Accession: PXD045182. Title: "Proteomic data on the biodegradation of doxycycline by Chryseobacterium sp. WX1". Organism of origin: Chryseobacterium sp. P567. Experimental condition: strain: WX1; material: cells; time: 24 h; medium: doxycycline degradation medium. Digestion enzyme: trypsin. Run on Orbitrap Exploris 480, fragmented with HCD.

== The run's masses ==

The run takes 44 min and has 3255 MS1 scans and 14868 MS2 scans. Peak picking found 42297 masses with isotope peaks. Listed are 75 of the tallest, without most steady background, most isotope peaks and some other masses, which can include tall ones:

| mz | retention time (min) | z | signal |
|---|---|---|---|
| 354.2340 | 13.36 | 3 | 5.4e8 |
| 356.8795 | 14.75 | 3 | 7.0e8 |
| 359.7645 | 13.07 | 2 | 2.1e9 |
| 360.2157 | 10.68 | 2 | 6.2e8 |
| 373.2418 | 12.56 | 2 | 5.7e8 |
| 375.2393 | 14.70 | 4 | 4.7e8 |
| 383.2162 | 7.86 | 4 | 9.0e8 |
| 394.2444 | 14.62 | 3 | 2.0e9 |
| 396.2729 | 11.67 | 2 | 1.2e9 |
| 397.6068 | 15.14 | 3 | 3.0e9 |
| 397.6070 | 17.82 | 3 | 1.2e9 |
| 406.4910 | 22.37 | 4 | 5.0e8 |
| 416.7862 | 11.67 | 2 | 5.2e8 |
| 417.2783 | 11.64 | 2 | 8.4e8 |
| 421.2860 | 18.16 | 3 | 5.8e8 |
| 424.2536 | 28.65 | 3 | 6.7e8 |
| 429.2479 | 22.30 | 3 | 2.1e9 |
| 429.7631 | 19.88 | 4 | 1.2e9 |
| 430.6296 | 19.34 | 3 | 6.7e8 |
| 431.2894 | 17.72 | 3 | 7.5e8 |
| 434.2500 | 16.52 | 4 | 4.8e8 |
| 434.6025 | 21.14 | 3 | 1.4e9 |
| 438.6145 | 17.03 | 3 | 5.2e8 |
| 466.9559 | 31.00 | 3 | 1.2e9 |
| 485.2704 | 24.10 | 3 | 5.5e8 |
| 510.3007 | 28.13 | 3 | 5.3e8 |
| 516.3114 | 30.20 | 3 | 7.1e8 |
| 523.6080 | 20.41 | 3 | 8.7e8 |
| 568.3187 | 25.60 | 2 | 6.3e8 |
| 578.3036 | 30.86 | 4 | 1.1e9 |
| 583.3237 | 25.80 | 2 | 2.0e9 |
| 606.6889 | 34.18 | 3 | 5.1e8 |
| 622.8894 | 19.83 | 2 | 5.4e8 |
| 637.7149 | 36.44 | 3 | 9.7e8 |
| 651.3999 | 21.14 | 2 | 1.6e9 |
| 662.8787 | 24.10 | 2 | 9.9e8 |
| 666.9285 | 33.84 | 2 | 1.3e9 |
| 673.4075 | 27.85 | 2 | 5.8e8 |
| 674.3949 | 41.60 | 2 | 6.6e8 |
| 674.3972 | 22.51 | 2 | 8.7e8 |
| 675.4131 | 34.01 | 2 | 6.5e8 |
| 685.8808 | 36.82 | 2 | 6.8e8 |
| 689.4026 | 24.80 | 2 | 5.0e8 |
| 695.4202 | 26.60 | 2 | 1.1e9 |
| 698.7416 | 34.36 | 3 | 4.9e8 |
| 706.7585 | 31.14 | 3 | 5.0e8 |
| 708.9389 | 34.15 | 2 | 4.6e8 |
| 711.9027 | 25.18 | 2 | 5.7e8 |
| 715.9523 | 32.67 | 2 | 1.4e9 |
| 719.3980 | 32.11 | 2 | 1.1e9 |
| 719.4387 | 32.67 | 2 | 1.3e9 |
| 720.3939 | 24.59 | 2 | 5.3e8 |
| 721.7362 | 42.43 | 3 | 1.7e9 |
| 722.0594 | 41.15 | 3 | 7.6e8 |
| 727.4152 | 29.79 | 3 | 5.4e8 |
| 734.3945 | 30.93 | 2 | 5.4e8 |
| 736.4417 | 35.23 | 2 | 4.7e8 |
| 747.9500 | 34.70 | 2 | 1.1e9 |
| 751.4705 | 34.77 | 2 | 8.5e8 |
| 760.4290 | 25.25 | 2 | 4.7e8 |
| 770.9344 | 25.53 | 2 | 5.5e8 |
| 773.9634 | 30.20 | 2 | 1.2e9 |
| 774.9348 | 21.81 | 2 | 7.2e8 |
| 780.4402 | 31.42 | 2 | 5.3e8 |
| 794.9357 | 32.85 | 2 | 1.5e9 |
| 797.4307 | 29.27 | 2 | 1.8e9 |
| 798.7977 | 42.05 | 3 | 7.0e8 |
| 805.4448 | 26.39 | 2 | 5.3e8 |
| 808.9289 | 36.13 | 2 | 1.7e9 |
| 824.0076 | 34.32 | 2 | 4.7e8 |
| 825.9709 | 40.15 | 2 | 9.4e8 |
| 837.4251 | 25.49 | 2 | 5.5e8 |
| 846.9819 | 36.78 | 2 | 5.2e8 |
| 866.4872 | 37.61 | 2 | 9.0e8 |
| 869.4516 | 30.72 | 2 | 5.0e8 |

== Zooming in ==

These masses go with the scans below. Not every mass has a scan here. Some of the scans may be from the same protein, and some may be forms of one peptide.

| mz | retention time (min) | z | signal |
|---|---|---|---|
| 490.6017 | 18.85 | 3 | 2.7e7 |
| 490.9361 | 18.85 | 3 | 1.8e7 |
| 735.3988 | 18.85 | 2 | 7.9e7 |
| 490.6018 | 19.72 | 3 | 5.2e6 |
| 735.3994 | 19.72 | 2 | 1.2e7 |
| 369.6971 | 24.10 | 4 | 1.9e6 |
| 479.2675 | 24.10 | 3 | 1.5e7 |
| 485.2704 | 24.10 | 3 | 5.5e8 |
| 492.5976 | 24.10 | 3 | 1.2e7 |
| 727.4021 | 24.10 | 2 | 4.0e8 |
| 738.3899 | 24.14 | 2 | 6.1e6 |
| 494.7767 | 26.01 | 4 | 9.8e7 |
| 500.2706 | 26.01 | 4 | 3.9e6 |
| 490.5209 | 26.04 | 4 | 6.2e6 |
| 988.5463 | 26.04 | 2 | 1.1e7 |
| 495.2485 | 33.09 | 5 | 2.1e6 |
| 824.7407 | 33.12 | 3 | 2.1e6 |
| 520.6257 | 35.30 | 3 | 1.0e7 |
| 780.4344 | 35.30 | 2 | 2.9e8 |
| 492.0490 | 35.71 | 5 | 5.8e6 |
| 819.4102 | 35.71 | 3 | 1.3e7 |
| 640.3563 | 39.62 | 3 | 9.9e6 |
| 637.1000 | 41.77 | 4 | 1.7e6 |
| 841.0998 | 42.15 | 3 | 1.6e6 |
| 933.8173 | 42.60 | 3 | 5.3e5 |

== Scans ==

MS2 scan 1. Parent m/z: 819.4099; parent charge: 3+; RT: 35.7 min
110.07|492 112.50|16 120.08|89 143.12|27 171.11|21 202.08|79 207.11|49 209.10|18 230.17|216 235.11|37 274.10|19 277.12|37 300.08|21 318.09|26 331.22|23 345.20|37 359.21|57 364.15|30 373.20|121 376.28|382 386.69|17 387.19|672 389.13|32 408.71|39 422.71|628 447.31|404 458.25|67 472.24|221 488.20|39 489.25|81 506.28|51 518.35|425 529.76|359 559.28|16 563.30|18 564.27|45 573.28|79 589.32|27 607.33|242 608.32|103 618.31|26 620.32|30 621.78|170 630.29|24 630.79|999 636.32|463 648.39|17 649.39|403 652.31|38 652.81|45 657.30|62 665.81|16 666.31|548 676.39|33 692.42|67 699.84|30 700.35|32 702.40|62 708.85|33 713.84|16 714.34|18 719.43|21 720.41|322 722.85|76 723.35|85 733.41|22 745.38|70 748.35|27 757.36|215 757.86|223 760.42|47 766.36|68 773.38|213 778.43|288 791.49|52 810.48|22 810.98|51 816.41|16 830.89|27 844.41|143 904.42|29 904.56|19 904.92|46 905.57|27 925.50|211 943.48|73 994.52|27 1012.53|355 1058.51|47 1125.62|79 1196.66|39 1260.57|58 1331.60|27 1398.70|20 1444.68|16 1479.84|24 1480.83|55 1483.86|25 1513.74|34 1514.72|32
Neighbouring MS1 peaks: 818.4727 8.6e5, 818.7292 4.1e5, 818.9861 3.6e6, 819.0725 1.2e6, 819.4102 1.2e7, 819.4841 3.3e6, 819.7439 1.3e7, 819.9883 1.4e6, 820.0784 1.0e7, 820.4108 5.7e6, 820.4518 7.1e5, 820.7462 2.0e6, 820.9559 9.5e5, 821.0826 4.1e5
Top hit: [+229.1629]-DGSFHAVDSDALSFEMAAK[+229.1629], probability 0.99
Protein: Elongation factor G (fusA, A0A411DNN3, Chryseobacterium indologenes)
Peak labels:
y1 376.28
y2 447.31
y3 518.35
y4 649.39
y5 778.43
y6 925.50
y7 1012.53
y8 1125.62
y9 1196.66
y11 1398.70
y12 1513.74
b1 345.20
b3 489.25
b4 636.32
b5 773.38
b5 2+ 387.19
b6 844.41
b6 2+ 422.71
b7 943.48
b7 2+ 472.24
b8 1058.51
b8 2+ 529.76
b9 2+ 573.28
b10 1260.57
b10 2+ 630.79
b11 1331.60
b11 2+ 666.31
b12 1444.68
b12 2+ 722.85
b13 2+ 766.36
b15 2+ 904.42
y5-H2O 760.42
y7-H2O 994.52
b4-H2O 618.31
b9-H2O 2+ 564.27
b10-H2O 2+ 621.78
b11-H2O 2+ 657.30
b12-H2O 2+ 713.84
b13-H2O 2+ 757.36
b14-H2O 2+ 830.89
a4 608.32
a5 745.38
internal AV-CO 143.12
internal AV 171.11
internal SF-CO 207.11
internal HA 209.10
internal SF 235.11
internal SDA 274.10
internal FE 277.12
internal DSD-H2O 300.08
internal DSD 318.09
internal SFE 364.15
internal DSDA 389.13
imm(H) 110.07
imm(F) 120.08
intact tag 230.17
b12-H2O 2+ isotope 714.34
b12 2+ isotope 723.35
b13-H2O 2+ isotope 757.86
b15 2+ isotope 904.92

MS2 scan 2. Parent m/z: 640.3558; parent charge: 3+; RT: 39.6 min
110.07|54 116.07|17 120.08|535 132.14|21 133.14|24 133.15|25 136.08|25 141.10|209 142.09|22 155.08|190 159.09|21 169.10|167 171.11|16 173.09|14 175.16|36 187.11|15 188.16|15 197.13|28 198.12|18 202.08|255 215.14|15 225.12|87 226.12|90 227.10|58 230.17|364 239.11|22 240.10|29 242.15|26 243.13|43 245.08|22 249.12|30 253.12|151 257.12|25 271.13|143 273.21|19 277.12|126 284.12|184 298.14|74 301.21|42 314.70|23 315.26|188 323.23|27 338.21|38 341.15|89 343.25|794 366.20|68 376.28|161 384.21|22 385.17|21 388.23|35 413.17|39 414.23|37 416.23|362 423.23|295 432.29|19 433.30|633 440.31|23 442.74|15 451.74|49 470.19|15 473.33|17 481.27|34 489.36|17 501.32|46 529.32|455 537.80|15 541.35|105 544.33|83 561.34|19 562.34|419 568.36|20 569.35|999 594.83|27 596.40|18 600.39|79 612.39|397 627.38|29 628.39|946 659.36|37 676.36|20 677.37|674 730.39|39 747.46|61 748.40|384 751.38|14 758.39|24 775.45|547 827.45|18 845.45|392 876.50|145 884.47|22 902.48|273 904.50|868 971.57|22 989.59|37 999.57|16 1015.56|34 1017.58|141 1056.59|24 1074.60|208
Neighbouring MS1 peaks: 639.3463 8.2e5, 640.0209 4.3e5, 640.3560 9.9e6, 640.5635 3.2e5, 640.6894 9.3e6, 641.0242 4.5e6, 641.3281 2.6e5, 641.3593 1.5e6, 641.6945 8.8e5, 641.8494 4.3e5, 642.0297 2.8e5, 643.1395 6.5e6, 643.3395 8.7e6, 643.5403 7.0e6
Top hit: [+229.1629]-ADIVFEIGPADEGK[+229.1629], probability 0.50 / [+229.1629]-ADIVFELGPADEGK[+229.1629], probability 0.50
Mass alone cannot separate the I and L versions.
Protein: Elongation factor G (fusA, A0A411DNN3, Chryseobacterium indologenes)
Peak labels, taking the likeliest candidate:
y1 376.28
y2 433.30
y3 562.34
y4 677.37
y5 748.40
y6 845.45
y6 2+ 423.23
y7 902.48
y7 2+ 451.74
y8 1015.56
b1 301.21
b2 416.23
b3 529.32
b4 628.39
b5 775.45
b6 904.50
b7 1017.58
b8 1074.60
y3-H2O 544.33
y4-H2O 659.36
y5-H2O 730.39
y6-H2O 827.45
y6-H2O 2+ 414.23
y7-H2O 884.47
y7-H2O 2+ 442.74
b7-H2O 999.57
b8-H2O 1056.59
a1 273.21
a3 501.32
a4 600.39
a5 747.46
a6 876.50
a7 989.59
internal PA-CO 141.10
internal GP 155.08
internal PA 169.10
internal IG 171.11
internal EI-CO 215.14
internal EI-H2O 225.12
internal GPA 226.12
internal EI 243.13
internal DE 245.08
internal FE-CO 249.12
internal FE 277.12
internal PAD 284.12
internal GPAD 341.15
internal PADE 413.17
internal PADEG 470.19
imm(F) 120.08
intact tag 230.17

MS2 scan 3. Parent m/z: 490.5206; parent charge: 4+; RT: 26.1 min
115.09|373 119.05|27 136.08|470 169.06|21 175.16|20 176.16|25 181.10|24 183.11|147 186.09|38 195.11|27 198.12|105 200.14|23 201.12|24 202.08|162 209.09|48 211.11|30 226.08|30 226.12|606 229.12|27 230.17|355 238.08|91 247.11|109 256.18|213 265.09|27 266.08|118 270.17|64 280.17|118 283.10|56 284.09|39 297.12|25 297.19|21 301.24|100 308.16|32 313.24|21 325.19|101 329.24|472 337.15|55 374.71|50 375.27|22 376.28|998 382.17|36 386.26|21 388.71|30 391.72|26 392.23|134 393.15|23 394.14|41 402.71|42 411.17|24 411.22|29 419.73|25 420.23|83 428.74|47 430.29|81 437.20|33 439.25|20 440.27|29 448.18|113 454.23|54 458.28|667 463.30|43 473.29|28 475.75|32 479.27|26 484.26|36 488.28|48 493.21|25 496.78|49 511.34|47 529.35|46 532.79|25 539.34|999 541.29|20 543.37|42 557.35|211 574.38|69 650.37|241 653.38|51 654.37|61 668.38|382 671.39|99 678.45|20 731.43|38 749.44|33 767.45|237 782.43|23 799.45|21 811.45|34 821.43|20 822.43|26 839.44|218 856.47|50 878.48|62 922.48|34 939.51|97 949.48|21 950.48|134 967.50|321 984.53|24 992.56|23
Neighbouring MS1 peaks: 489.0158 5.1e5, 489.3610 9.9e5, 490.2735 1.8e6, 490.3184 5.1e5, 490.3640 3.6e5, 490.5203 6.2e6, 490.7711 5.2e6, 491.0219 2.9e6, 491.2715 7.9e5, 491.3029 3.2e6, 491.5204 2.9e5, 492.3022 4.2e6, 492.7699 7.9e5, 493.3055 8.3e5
Top hit: no confident match

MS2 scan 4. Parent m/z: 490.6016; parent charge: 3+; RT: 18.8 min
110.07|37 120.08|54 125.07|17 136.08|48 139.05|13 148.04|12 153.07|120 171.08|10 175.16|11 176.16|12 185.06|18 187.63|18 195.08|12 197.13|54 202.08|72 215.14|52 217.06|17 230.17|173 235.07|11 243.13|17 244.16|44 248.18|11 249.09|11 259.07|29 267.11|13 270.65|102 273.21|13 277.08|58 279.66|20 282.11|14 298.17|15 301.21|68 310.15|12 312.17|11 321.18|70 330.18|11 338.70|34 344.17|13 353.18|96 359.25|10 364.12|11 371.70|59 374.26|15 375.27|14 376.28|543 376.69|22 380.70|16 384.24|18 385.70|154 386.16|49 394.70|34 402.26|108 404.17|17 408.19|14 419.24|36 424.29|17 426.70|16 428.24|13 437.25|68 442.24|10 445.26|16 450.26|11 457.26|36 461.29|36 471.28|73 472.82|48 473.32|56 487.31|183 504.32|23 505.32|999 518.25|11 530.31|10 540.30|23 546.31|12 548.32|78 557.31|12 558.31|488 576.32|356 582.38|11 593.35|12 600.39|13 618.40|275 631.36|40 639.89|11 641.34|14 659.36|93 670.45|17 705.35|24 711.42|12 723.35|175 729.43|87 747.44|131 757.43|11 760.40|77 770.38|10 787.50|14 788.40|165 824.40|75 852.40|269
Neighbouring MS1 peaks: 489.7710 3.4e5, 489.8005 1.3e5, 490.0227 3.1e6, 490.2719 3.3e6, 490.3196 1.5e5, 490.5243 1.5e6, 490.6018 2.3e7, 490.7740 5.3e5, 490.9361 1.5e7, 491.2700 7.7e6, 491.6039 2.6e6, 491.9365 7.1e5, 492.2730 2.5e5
Top hit: [+229.1629]-ATSSM[+15.9949]ELEK[+229.1629], probability 0.99
Protein: Elongation factor G (fusA, A0A411DNN3, Chryseobacterium indologenes)
Peak labels:
y1 376.28
y2 505.32
y3 618.40
y4 747.44
b1 301.21
b2 402.26
b4 576.32
b5 723.35
b6 852.40
y1-NH3 359.25
y2-H2O 487.31
y2-H2O 2+ 244.16
y3-H2O 600.39
y4-H2O 729.43
b2-H2O 384.24
b3-H2O 471.28
b4-H2O 558.31
b5-CH4SO 659.36
b5-H2O 705.35
b6-CH4SO 788.40
a1 273.21
a2 374.26
a3 461.29
a4 548.32
a6 824.40
internal EL-CO 215.14
internal SM[+15.9949]-H2O 217.06
internal SM[+15.9949] 235.07
internal EL 243.13
internal M[+15.9949]E-CO 249.09
internal M[+15.9949]E-H2O 259.07
internal M[+15.9949]E 277.08
internal SM[+15.9949]E 364.12
intact tag 230.17

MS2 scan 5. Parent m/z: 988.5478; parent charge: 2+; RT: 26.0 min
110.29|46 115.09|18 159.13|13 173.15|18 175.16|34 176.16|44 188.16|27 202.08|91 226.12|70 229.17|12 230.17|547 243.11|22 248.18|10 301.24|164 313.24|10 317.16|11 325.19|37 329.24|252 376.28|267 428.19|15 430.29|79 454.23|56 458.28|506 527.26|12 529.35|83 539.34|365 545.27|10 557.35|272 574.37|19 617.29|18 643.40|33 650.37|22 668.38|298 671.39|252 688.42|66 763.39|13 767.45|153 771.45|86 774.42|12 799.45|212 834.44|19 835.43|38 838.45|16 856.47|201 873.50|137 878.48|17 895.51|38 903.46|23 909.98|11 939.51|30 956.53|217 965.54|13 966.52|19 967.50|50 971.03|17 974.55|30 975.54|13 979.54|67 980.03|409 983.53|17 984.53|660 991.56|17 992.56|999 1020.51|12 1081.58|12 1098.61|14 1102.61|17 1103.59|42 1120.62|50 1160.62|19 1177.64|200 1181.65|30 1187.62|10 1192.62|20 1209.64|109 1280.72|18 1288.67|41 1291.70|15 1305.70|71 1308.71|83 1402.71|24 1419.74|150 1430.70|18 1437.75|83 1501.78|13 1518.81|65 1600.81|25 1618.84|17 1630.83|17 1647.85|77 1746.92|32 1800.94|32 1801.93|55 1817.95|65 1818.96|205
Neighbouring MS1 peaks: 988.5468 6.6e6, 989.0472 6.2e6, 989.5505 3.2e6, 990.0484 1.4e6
Top hit: [+229.1629]-VEVNQGQPQVEYK[+229.1629], probability 0.99
Protein: Elongation factor G (fusA, A0A411DNN3, Chryseobacterium indologenes)
Peak labels:
y1 376.28
y2 539.34
y3 668.38
y4 767.45
y5 895.51
y6 992.56
y7 1120.62
y8 1177.64
y9 1305.70
y10 1419.74
y11 1518.81
y12 1647.85
b1 329.24
b2 458.28
b3 557.35
b4 671.39
b5 799.45
b6 856.47
b7 984.53
b8 1081.58
b9 1209.64
b10 1308.71
b11 1437.75
b12 1600.81
y3-H2O 650.37
y5-NH3 878.48
y6-H2O 974.55
y6-NH3 975.54
y7-H2O 1102.61
y7-NH3 1103.59
y8-NH3 1160.62
y9-NH3 1288.67
y10-NH3 1402.71
y11-NH3 1501.78
y12-NH3 1630.83
b7-H2O 966.52
b7-NH3 967.50
b9-NH3 1192.62
a1 301.24
a2 430.29
a3 529.35
a4 643.40
a5 771.45
a7 956.53
a9 1181.65
a10 1280.72
p-H2O 2+ 979.54
p-NH3 2+ 980.03
internal QP 226.12
internal NQ 243.11
internal PQV 325.19
internal NQGQ 428.19
internal PQVE 454.23
internal PQVEY 617.29
intact tag 230.17

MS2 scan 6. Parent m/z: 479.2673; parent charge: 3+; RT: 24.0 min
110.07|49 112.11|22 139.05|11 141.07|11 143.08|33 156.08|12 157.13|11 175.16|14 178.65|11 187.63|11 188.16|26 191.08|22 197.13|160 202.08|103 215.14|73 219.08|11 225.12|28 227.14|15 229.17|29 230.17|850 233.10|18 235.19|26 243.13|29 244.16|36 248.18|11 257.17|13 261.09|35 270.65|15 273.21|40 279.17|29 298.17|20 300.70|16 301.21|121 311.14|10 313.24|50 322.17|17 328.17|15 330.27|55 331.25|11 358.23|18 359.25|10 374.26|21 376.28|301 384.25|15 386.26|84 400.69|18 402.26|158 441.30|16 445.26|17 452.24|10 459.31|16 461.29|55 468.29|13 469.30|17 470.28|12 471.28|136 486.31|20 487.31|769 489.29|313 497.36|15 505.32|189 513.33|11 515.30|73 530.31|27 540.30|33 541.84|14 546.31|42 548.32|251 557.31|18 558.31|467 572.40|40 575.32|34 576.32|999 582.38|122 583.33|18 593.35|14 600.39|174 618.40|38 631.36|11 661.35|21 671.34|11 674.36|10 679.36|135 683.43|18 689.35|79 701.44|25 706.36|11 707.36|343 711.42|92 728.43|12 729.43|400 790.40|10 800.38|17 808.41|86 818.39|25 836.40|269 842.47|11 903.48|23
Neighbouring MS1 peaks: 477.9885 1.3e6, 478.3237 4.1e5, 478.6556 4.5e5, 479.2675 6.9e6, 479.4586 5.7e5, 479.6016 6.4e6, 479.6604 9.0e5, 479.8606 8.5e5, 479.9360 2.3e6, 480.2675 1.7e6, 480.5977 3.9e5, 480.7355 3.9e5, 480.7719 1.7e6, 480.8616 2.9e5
Against scan 4, the neutral mass is about 34.00 Da lighter. Shared peaks include scan 4's b1, b2, b4 and y1.
Top hit: [+229.1629]-ATSSMELE[-18.0106]K[+229.1629], probability 0.90
Protein: Elongation factor G (fusA, A0A411DNN3, Chryseobacterium indologenes)
Peak labels:
y1 376.28
y2 487.31
y2 2+ 244.16
y3 600.39
y3 2+ 300.70
y4 729.43
b1 301.21
b2 402.26
b3 489.29
b4 576.32
b5 707.36
b6 836.40
y1-NH3 359.25
y2-H2O 469.30
y2-NH3 470.28
y3-H2O 582.38
y4-H2O 711.42
y5-H2O 842.47
b2-H2O 384.25
b3-H2O 471.28
b4-H2O 558.31
b5-H2O 689.35
b6-H2O 818.39
a1 273.21
a2 374.26
a3 461.29
a4 548.32
a5 679.36
a6 808.41
internal SM-CO 191.08
internal LE[-18.0106]-CO 197.13
internal EL-CO 215.14
internal SM 219.08
internal LE[-18.0106] 225.12
internal ME-CO 233.10
internal EL 243.13
internal ME 261.09
intact tag 230.17

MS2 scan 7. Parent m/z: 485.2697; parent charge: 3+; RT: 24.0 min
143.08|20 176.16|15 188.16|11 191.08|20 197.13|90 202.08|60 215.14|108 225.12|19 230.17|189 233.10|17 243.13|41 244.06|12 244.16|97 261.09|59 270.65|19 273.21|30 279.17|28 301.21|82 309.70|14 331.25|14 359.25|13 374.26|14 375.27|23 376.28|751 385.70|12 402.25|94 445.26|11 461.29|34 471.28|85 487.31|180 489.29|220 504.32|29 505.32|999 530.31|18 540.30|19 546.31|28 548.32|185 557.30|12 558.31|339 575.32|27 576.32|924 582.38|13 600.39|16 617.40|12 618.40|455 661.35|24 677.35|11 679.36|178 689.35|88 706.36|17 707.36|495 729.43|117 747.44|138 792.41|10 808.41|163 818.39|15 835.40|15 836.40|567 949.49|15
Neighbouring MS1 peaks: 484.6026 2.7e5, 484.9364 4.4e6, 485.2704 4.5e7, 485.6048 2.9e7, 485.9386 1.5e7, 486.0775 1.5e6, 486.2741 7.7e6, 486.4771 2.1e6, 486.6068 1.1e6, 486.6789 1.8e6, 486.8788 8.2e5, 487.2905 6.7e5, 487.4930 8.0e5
Against scan 4, this peptide measures about 16.00 Da lighter. Recurring here: that scan's b1, b2, b4, y1, y2, y3 and y4. Moved by the same mass: scan 4's b5 to 707.36, b6 to 836.40.
Top hit: [+229.1629]-ATSSMELEK[+229.1629], probability 0.99
Protein: Elongation factor G (fusA, A0A411DNN3, Chryseobacterium indologenes)
Peak labels:
y1 376.28
y2 505.32
y3 618.40
y3 2+ 309.70
y4 747.44
b1 301.21
b2 402.25
b3 489.29
b4 576.32
b5 707.36
b6 836.40
b7 949.49
y1-NH3 359.25
y2-H2O 487.31
y2-H2O 2+ 244.16
y3-H2O 600.39
y4-H2O 729.43
b3-H2O 471.28
b4-H2O 558.31
b5-H2O 689.35
b6-H2O 818.39
a1 273.21
a2 374.26
a3 461.29
a4 548.32
a5 679.36
a6 808.41
internal EL-CO 215.14
internal EL-H2O 225.12
internal ME-CO 233.10
internal EL 243.13
internal ME 261.09
intact tag 230.17

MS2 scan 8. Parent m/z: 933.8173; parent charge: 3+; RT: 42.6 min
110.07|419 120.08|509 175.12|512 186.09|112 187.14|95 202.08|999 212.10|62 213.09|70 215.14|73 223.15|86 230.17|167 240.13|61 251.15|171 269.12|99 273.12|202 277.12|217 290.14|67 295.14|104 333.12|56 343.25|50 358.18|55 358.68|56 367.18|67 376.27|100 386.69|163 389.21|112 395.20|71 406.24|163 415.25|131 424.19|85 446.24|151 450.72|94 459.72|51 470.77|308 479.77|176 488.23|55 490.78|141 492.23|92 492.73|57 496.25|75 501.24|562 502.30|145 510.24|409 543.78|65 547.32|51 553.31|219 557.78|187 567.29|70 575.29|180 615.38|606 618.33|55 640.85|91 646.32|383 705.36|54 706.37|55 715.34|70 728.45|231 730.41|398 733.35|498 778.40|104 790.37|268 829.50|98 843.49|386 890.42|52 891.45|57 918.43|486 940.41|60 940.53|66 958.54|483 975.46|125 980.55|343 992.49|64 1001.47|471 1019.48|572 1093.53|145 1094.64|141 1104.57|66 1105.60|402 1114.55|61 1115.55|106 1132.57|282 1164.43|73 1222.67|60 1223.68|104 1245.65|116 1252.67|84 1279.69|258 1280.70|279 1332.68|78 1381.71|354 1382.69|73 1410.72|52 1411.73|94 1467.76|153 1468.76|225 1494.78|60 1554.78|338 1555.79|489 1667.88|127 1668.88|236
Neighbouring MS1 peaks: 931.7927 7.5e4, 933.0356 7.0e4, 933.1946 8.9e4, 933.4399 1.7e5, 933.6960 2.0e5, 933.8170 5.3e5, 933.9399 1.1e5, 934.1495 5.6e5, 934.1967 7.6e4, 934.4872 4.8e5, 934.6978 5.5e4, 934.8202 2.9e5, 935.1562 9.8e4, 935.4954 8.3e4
Top hit: [+229.1629]-TDEASGQTIISGMGELHLDIIVDR, probability 0.99
Protein: Elongation factor G (fusA, A0A411DNN3, Chryseobacterium indologenes)
Peak labels:
y1 175.12
y2 290.14
y3 389.21
y4 502.30
y5 615.38
y6 730.41
y7 843.49
y8 980.55
y8 2+ 490.78
y9 2+ 547.32
y10 1222.67
y11 1279.69
y12 1410.72
y13 1467.76
y14 1554.78
y15 1667.88
b2 446.24
b3 575.29
b4 646.32
b5 733.35
b6 790.37
b7 918.43
b8 1019.48
b9 1132.57
b10 1245.65
b11 1332.68
y2-NH3 273.12
y21-NH3 2+ 1104.57
b5-H2O 715.34
b8-H2O 1001.47
b9-H2O 1114.55
a4 618.33
a5 705.36
internal GQ 186.09
internal TI-CO 187.14
internal TI 215.14
internal LH-CO 223.15
internal LH 251.15
internal SGMG 333.12
internal TIIS 415.25
imm(H) 110.07
intact tag 230.17
y11 isotope 1280.70
y13 isotope 1468.76
y14 isotope 1555.79
y15 isotope 1668.88

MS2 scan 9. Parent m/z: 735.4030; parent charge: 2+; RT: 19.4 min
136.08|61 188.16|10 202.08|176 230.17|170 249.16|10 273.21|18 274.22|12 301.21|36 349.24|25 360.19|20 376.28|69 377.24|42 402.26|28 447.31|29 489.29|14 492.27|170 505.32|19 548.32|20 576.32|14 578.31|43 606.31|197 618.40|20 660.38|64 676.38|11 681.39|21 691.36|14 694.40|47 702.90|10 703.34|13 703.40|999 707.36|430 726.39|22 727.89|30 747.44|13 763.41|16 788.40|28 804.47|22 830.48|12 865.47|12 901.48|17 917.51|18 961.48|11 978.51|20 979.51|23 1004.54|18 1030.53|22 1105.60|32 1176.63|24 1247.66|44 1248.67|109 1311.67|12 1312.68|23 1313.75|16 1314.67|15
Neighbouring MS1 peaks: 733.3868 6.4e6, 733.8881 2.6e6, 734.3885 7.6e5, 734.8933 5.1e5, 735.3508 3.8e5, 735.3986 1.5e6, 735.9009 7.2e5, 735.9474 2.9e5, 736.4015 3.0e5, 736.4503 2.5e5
The same neutral mass as scan 4, at another charge. The peaks in common include scan 4's b1, b2, b4, y1, y2, y3 and y4.
Top hit: [+229.1629]-ATSSM[+15.9949]ELEK[+229.1629], probability 0.90
Protein: Elongation factor G (fusA, A0A411DNN3, Chryseobacterium indologenes)
Peak labels:
y1 376.28
y2 505.32
y3 618.40
y4 747.44
b1 301.21
b2 402.26
b3 489.29
b4 576.32
y5-CH4SO 830.48
y6-CH4SO 917.51
y7-CH4SO 1004.54
y8-CH4SO 1105.60
b6-CH4SO 788.40
b7-CH4SO 901.48
b8-CH4SO 1030.53
a1 273.21
a4 548.32
p-CH4SO 2+ 703.40
p-H2O 2+ 726.39
intact tag 230.17

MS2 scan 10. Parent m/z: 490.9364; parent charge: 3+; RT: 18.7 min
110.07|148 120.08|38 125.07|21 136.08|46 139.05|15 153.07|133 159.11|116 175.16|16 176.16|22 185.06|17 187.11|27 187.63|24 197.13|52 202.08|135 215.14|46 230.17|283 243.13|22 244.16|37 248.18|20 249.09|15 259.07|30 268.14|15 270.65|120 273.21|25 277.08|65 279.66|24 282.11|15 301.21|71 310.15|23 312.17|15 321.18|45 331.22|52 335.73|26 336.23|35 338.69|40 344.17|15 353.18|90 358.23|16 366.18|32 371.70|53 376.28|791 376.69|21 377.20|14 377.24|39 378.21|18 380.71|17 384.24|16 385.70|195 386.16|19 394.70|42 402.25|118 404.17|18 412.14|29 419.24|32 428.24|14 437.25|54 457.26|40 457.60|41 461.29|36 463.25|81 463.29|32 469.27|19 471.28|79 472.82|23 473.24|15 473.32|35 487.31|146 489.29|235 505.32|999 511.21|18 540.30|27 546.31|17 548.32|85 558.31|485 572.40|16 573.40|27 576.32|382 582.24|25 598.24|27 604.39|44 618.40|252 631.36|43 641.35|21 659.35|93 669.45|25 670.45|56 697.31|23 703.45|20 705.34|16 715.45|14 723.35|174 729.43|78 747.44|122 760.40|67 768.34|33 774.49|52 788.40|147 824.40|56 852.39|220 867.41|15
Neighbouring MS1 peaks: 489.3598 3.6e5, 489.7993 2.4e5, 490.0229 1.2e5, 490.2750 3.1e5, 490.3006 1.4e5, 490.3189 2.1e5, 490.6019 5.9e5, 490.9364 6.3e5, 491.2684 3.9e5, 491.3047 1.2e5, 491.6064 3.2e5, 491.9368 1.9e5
Top hit: [+229.1629]-ATSSM[+15.9949]ELEK[+229.1629] selected as M+1, probability 0.99
Protein: Elongation factor G (fusA, A0A411DNN3, Chryseobacterium indologenes)
Peak labels:
y1 376.28
y2 505.32
y3 618.40
y4 747.44
b1 301.21
b2 402.25
b3 489.29
b4 576.32
b5 723.35
b6 852.39
y2-H2O 487.31
y2-H2O 2+ 244.16
y4-H2O 729.43
b2-H2O 384.24
b3-H2O 471.28
b4-H2O 558.31
b5-CH4SO 659.35
b5-H2O 705.34
b6-CH4SO 788.40
a1 273.21
a3 461.29
a4 548.32
a6 824.40
p-CH4SO 3+ 469.27
internal EL-CO 215.14
internal EL 243.13
internal M[+15.9949]E-CO 249.09
internal M[+15.9949]E-H2O 259.07
internal M[+15.9949]E 277.08
intact tag 230.17

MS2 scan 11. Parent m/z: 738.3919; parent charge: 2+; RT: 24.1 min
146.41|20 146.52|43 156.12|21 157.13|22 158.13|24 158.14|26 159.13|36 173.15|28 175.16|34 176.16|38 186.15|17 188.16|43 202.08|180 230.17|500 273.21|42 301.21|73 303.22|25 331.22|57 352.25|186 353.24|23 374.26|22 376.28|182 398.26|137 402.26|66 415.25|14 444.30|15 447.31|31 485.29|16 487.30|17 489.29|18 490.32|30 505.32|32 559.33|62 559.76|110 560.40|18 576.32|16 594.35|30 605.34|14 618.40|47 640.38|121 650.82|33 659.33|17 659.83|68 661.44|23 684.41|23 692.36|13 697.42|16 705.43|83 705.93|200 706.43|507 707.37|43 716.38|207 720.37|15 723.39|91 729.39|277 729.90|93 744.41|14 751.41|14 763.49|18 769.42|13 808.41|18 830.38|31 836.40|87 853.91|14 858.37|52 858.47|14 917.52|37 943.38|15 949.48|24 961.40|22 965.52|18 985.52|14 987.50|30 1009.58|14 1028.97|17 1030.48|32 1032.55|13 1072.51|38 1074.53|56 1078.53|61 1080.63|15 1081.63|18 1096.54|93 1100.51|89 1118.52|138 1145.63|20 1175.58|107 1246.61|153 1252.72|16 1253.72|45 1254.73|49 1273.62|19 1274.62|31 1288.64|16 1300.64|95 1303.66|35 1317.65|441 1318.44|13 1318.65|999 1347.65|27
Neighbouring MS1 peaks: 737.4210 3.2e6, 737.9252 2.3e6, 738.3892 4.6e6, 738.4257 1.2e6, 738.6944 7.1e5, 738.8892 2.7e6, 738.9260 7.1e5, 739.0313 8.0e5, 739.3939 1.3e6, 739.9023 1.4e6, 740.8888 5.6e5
Compared with scan 7, this peptide measures about 21.98 Da heavier. The peaks in common include scan 7's b1, b2, b3, b4, b5, b6, b7 and y1. Shifted by that mass: scan 7's y3 to 640.38, y4 to 769.42.
Top hit: [+229.1629]-ATSSMELEK[+229.1629] with a sodium ion in place of a proton (+21.982 Da); the site is not settled, probability 0.90
Protein: Elongation factor G (fusA, A0A411DNN3, Chryseobacterium indologenes)
Peak labels:
y1 376.28
y3 640.38
y4 769.42
y6 987.50
y7 1074.53
y8 1175.58
b1 301.21
b2 402.26
b3 489.29
b4 576.32
b5 707.37
b6 836.40
b7 949.48
b8 1100.51
a1 273.21
a2 374.26
a6 808.41
a8 1072.51
p-H2O 2+ 729.39
intact tag 230.17

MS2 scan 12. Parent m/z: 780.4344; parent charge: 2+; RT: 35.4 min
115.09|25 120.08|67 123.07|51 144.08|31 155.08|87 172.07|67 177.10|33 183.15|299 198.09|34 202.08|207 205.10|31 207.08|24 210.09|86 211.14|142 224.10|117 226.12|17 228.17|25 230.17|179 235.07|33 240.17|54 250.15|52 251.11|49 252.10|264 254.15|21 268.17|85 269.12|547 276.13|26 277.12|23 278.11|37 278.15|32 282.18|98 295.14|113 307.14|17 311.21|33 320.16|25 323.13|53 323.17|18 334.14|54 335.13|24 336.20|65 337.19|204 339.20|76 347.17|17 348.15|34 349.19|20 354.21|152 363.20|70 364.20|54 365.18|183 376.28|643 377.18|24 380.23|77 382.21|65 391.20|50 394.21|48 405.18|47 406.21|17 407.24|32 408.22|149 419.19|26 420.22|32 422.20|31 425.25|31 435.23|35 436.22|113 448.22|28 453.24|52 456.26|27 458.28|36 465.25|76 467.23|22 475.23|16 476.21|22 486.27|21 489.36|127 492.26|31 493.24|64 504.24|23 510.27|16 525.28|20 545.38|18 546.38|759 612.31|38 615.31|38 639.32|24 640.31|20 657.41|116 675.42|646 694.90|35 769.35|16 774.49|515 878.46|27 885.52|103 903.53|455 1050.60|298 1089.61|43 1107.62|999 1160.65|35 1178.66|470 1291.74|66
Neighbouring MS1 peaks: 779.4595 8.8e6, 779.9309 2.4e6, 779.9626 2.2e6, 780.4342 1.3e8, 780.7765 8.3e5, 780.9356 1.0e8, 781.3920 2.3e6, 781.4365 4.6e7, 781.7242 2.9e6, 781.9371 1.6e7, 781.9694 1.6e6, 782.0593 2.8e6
Top hit: NGPLAGFEVEGIK[+229.1629], probability 0.99
Protein: Elongation factor G (fusA, A0A411DNN3, Chryseobacterium indologenes)
Peak labels:
y1 376.28
y2 489.36
y3 546.38
y4 675.42
y5 774.49
y6 903.53
y7 1050.60
y8 1107.62
y9 1178.66
y10 1291.74
y11 2+ 694.90
b2 172.07
b3 269.12
b4 382.21
b5 453.24
b6 510.27
y4-H2O 657.41
y6-H2O 885.52
y8-H2O 1089.61
y9-H2O 1160.65
b3-H2O 251.11
b3-NH3 252.10
b4-H2O 364.20
b4-NH3 365.18
b5-H2O 435.23
b5-NH3 436.22
b6-H2O 492.26
b6-NH3 493.24
b7-H2O 639.32
b7-NH3 640.31
b8-NH3 769.35
a2 144.08
a4 354.21
a5 425.25
internal GP 155.08
internal GF-CO 177.10
internal PL-CO 183.15
internal GF 205.10
internal PL 211.14
internal GPL 268.17
internal AGF 276.13
internal FE 277.12
internal PLA 282.18
internal GFE 334.14
internal GPLA 339.20
internal AGFE 405.18
internal PLAGF 486.27
internal PLAGFE 615.31
imm(F) 120.08
intact tag 230.17

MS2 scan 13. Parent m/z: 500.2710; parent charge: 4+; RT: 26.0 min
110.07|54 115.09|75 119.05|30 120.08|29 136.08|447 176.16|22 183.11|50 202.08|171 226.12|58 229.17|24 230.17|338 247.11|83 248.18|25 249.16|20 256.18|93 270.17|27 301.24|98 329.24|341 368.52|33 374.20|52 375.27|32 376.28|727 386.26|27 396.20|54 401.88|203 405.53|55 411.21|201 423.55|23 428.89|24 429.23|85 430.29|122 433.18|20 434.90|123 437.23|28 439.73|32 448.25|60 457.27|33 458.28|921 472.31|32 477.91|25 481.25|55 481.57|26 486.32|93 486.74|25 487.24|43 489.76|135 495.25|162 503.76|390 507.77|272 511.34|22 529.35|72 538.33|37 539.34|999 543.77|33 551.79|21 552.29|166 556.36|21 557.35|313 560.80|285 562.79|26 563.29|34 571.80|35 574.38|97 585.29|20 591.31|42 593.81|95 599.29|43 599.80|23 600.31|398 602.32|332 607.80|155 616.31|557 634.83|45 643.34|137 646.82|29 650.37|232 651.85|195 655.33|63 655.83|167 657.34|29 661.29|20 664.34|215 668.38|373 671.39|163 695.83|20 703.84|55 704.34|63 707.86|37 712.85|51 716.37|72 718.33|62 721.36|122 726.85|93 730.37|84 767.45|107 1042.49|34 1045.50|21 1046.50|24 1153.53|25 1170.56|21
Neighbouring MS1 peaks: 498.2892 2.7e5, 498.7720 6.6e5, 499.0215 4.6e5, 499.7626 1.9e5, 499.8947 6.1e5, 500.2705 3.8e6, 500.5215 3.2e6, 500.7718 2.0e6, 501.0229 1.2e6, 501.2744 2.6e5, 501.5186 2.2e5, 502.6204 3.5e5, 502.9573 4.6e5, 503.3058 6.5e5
Top hit: no confident match

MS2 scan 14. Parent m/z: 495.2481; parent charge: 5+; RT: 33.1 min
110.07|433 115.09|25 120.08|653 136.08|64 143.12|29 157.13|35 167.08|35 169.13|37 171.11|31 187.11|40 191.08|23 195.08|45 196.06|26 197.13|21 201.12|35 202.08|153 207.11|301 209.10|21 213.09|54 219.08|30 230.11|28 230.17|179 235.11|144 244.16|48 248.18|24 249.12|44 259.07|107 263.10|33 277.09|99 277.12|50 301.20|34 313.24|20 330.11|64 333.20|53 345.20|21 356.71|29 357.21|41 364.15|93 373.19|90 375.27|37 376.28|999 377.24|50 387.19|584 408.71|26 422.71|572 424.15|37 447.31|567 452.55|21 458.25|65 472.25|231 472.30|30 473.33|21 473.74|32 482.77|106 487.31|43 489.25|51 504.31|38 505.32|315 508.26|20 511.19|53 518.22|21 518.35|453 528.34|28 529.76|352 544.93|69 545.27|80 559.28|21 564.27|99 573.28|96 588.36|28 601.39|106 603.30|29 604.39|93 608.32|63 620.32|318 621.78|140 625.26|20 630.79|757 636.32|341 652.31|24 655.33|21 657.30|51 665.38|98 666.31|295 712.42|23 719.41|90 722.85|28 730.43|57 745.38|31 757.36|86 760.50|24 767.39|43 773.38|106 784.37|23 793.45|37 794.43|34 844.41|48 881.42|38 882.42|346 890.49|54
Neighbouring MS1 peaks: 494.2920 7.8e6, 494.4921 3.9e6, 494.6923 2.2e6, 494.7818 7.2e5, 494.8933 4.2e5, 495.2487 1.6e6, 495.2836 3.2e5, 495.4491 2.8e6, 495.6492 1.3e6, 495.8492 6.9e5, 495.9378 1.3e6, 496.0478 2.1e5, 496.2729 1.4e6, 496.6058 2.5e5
Relative to scan 1, this peptide measures about 16.00 Da heavier. Recurring here: scan 1's b8 2+, b9 2+, b10 2+, b11 2+, b12 2+, y1, y2 and y3. Shifted by that mass: that scan's y4 to 665.38, y5 to 794.43.
Top hit: [+229.1629]-DGSFHAVDSDALSFEM[+15.9949]AAK[+229.1629], probability 0.99
Protein: Elongation factor G (fusA, A0A411DNN3, Chryseobacterium indologenes)
Peak labels:
y1 376.28
y2 447.31
y3 518.35
y4 665.38
y4 2+ 333.20
y5 794.43
b1 345.20
b3 489.25
b4 636.32
b5 773.38
b5 2+ 387.19
b6 844.41
b6 2+ 422.71
b7 2+ 472.25
b8 2+ 529.76
b9 2+ 573.28
b10 2+ 630.79
b11 2+ 666.31
b12 2+ 722.85
y4-CH4SO 601.39
y4-CH4SO 2+ 301.20
y5-CH4SO 730.43
b9-H2O 2+ 564.27
b10-H2O 2+ 621.78
b11-H2O 2+ 657.30
b13-H2O 2+ 757.36
a4 608.32
a5 745.38
internal AV-CO 143.12
internal AV 171.11
internal M[+15.9949]A-CO 191.08
internal LS 201.12
internal SF-CO 207.11
internal HA 209.10
internal M[+15.9949]A 219.08
internal SF 235.11
internal FE-CO 249.12
internal EM[+15.9949]-H2O 259.07
internal EM[+15.9949] 277.09
internal FE 277.12
internal SFE 364.15
internal FEM[+15.9949] 424.15
internal SFEM[+15.9949] 511.19
imm(H) 110.07
imm(F) 120.08
intact tag 230.17

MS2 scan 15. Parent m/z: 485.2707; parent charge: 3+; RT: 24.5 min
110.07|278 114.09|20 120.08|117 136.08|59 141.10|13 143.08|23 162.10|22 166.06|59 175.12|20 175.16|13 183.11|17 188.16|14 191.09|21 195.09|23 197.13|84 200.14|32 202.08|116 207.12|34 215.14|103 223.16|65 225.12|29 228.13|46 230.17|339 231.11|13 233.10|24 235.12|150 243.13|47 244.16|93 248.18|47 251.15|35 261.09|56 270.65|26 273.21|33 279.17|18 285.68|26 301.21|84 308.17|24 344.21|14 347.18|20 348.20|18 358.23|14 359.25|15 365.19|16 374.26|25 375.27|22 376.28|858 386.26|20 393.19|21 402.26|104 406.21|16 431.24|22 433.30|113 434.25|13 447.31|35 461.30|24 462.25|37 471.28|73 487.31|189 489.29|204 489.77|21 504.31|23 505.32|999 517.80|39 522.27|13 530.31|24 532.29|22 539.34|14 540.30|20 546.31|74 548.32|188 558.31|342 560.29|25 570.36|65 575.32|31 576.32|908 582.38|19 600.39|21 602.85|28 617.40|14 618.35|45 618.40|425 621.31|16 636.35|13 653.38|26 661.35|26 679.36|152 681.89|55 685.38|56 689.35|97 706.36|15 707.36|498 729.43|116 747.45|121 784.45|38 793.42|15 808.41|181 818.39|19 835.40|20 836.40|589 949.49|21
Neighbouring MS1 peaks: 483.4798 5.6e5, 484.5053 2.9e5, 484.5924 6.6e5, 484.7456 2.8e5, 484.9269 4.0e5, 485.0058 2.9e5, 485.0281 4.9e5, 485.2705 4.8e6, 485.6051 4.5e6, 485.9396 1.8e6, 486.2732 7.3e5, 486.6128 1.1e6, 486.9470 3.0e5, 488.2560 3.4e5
Same precursor as scan 7. Shared peaks include scan 7's b4, b5, b6, b7, y1, y2, y3 and y4.
Top hit: [+229.1629]-ATSSMELEK[+229.1629], probability 0.99
Protein: Elongation factor G (fusA, A0A411DNN3, Chryseobacterium indologenes)
Peak labels:
y1 376.28
y2 505.32
y3 618.40
y4 747.45
b1 301.21
b2 402.26
b3 489.29
b4 576.32
b5 707.36
b6 836.40
b7 949.49
y1-NH3 359.25
y2-H2O 487.31
y2-H2O 2+ 244.16
y3-H2O 600.39
y4-H2O 729.43
b3-H2O 471.28
b4-H2O 558.31
b5-H2O 689.35
b6-H2O 818.39
a1 273.21
a2 374.26
a3 461.30
a4 548.32
a5 679.36
a6 808.41
internal EL-CO 215.14
internal EL-H2O 225.12
internal ME-CO 233.10
internal EL 243.13
internal ME 261.09
intact tag 230.17

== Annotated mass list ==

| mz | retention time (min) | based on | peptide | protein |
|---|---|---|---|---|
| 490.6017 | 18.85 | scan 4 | [+229.1629]-ATSSM[+15.9949]ELEK[+229.1629] | fusA |
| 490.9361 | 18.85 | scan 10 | [+229.1629]-ATSSM[+15.9949]ELEK[+229.1629] selected as M+1 | fusA |
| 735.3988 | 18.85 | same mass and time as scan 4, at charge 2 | [+229.1629]-ATSSM[+15.9949]ELEK[+229.1629] | fusA |
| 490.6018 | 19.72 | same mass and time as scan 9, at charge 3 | [+229.1629]-ATSSM[+15.9949]ELEK[+229.1629] | fusA |
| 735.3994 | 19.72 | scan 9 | [+229.1629]-ATSSM[+15.9949]ELEK[+229.1629] | fusA |
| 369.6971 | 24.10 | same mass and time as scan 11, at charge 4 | [+229.1629]-ATSSMELEK[+229.1629] and a sodium ion in place of a proton (+21.982 Da), position not fixed by the fragments | fusA |
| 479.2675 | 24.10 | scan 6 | [+229.1629]-ATSSMELE[-18.0106]K[+229.1629] | fusA |
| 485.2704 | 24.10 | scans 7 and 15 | [+229.1629]-ATSSMELEK[+229.1629] | fusA |
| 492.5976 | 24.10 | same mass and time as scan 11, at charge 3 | [+229.1629]-ATSSMELEK[+229.1629] + a sodium ion in place of a proton (+21.982 Da) (site open) | fusA |
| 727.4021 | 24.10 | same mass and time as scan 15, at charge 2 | [+229.1629]-ATSSMELEK[+229.1629] | fusA |
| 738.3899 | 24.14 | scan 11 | [+229.1629]-ATSSMELEK[+229.1629] plus a sodium ion in place of a proton (+21.982 Da), site not determined | fusA |
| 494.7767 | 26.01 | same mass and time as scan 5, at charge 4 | [+229.1629]-VEVNQGQPQVEYK[+229.1629] | fusA |
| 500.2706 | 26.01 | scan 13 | not assigned | - |
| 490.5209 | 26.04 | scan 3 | not assigned | - |
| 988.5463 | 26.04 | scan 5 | [+229.1629]-VEVNQGQPQVEYK[+229.1629] | fusA |
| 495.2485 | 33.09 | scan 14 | [+229.1629]-DGSFHAVDSDALSFEM[+15.9949]AAK[+229.1629] | fusA |
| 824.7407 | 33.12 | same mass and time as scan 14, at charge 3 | [+229.1629]-DGSFHAVDSDALSFEM[+15.9949]AAK[+229.1629] | fusA |
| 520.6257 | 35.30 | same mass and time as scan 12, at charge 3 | NGPLAGFEVEGIK[+229.1629] | fusA |
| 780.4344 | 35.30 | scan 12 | NGPLAGFEVEGIK[+229.1629] | fusA |
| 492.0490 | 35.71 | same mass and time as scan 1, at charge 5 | [+229.1629]-DGSFHAVDSDALSFEMAAK[+229.1629] | fusA |
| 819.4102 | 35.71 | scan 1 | [+229.1629]-DGSFHAVDSDALSFEMAAK[+229.1629] | fusA |
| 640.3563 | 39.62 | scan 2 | [+229.1629]-ADIVFEIGPADEGK[+229.1629] (I or L uncertain) | fusA |
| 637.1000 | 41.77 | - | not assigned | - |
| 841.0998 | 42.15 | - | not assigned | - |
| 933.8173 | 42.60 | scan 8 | [+229.1629]-TDEASGQTIISGMGELHLDIIVDR | fusA |

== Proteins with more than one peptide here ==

- Scans 1, 2, 4, 5, 6, 7, 8, 9, 10, 11, 12, 14 and 15: 6 peptides of Elongation factor G (fusA, A0A411DNN3, Chryseobacterium indologenes). These scans cover residues 453-476, 483-495, 519-532, 564-576, 581-599 and 679-687 of its 705 residues.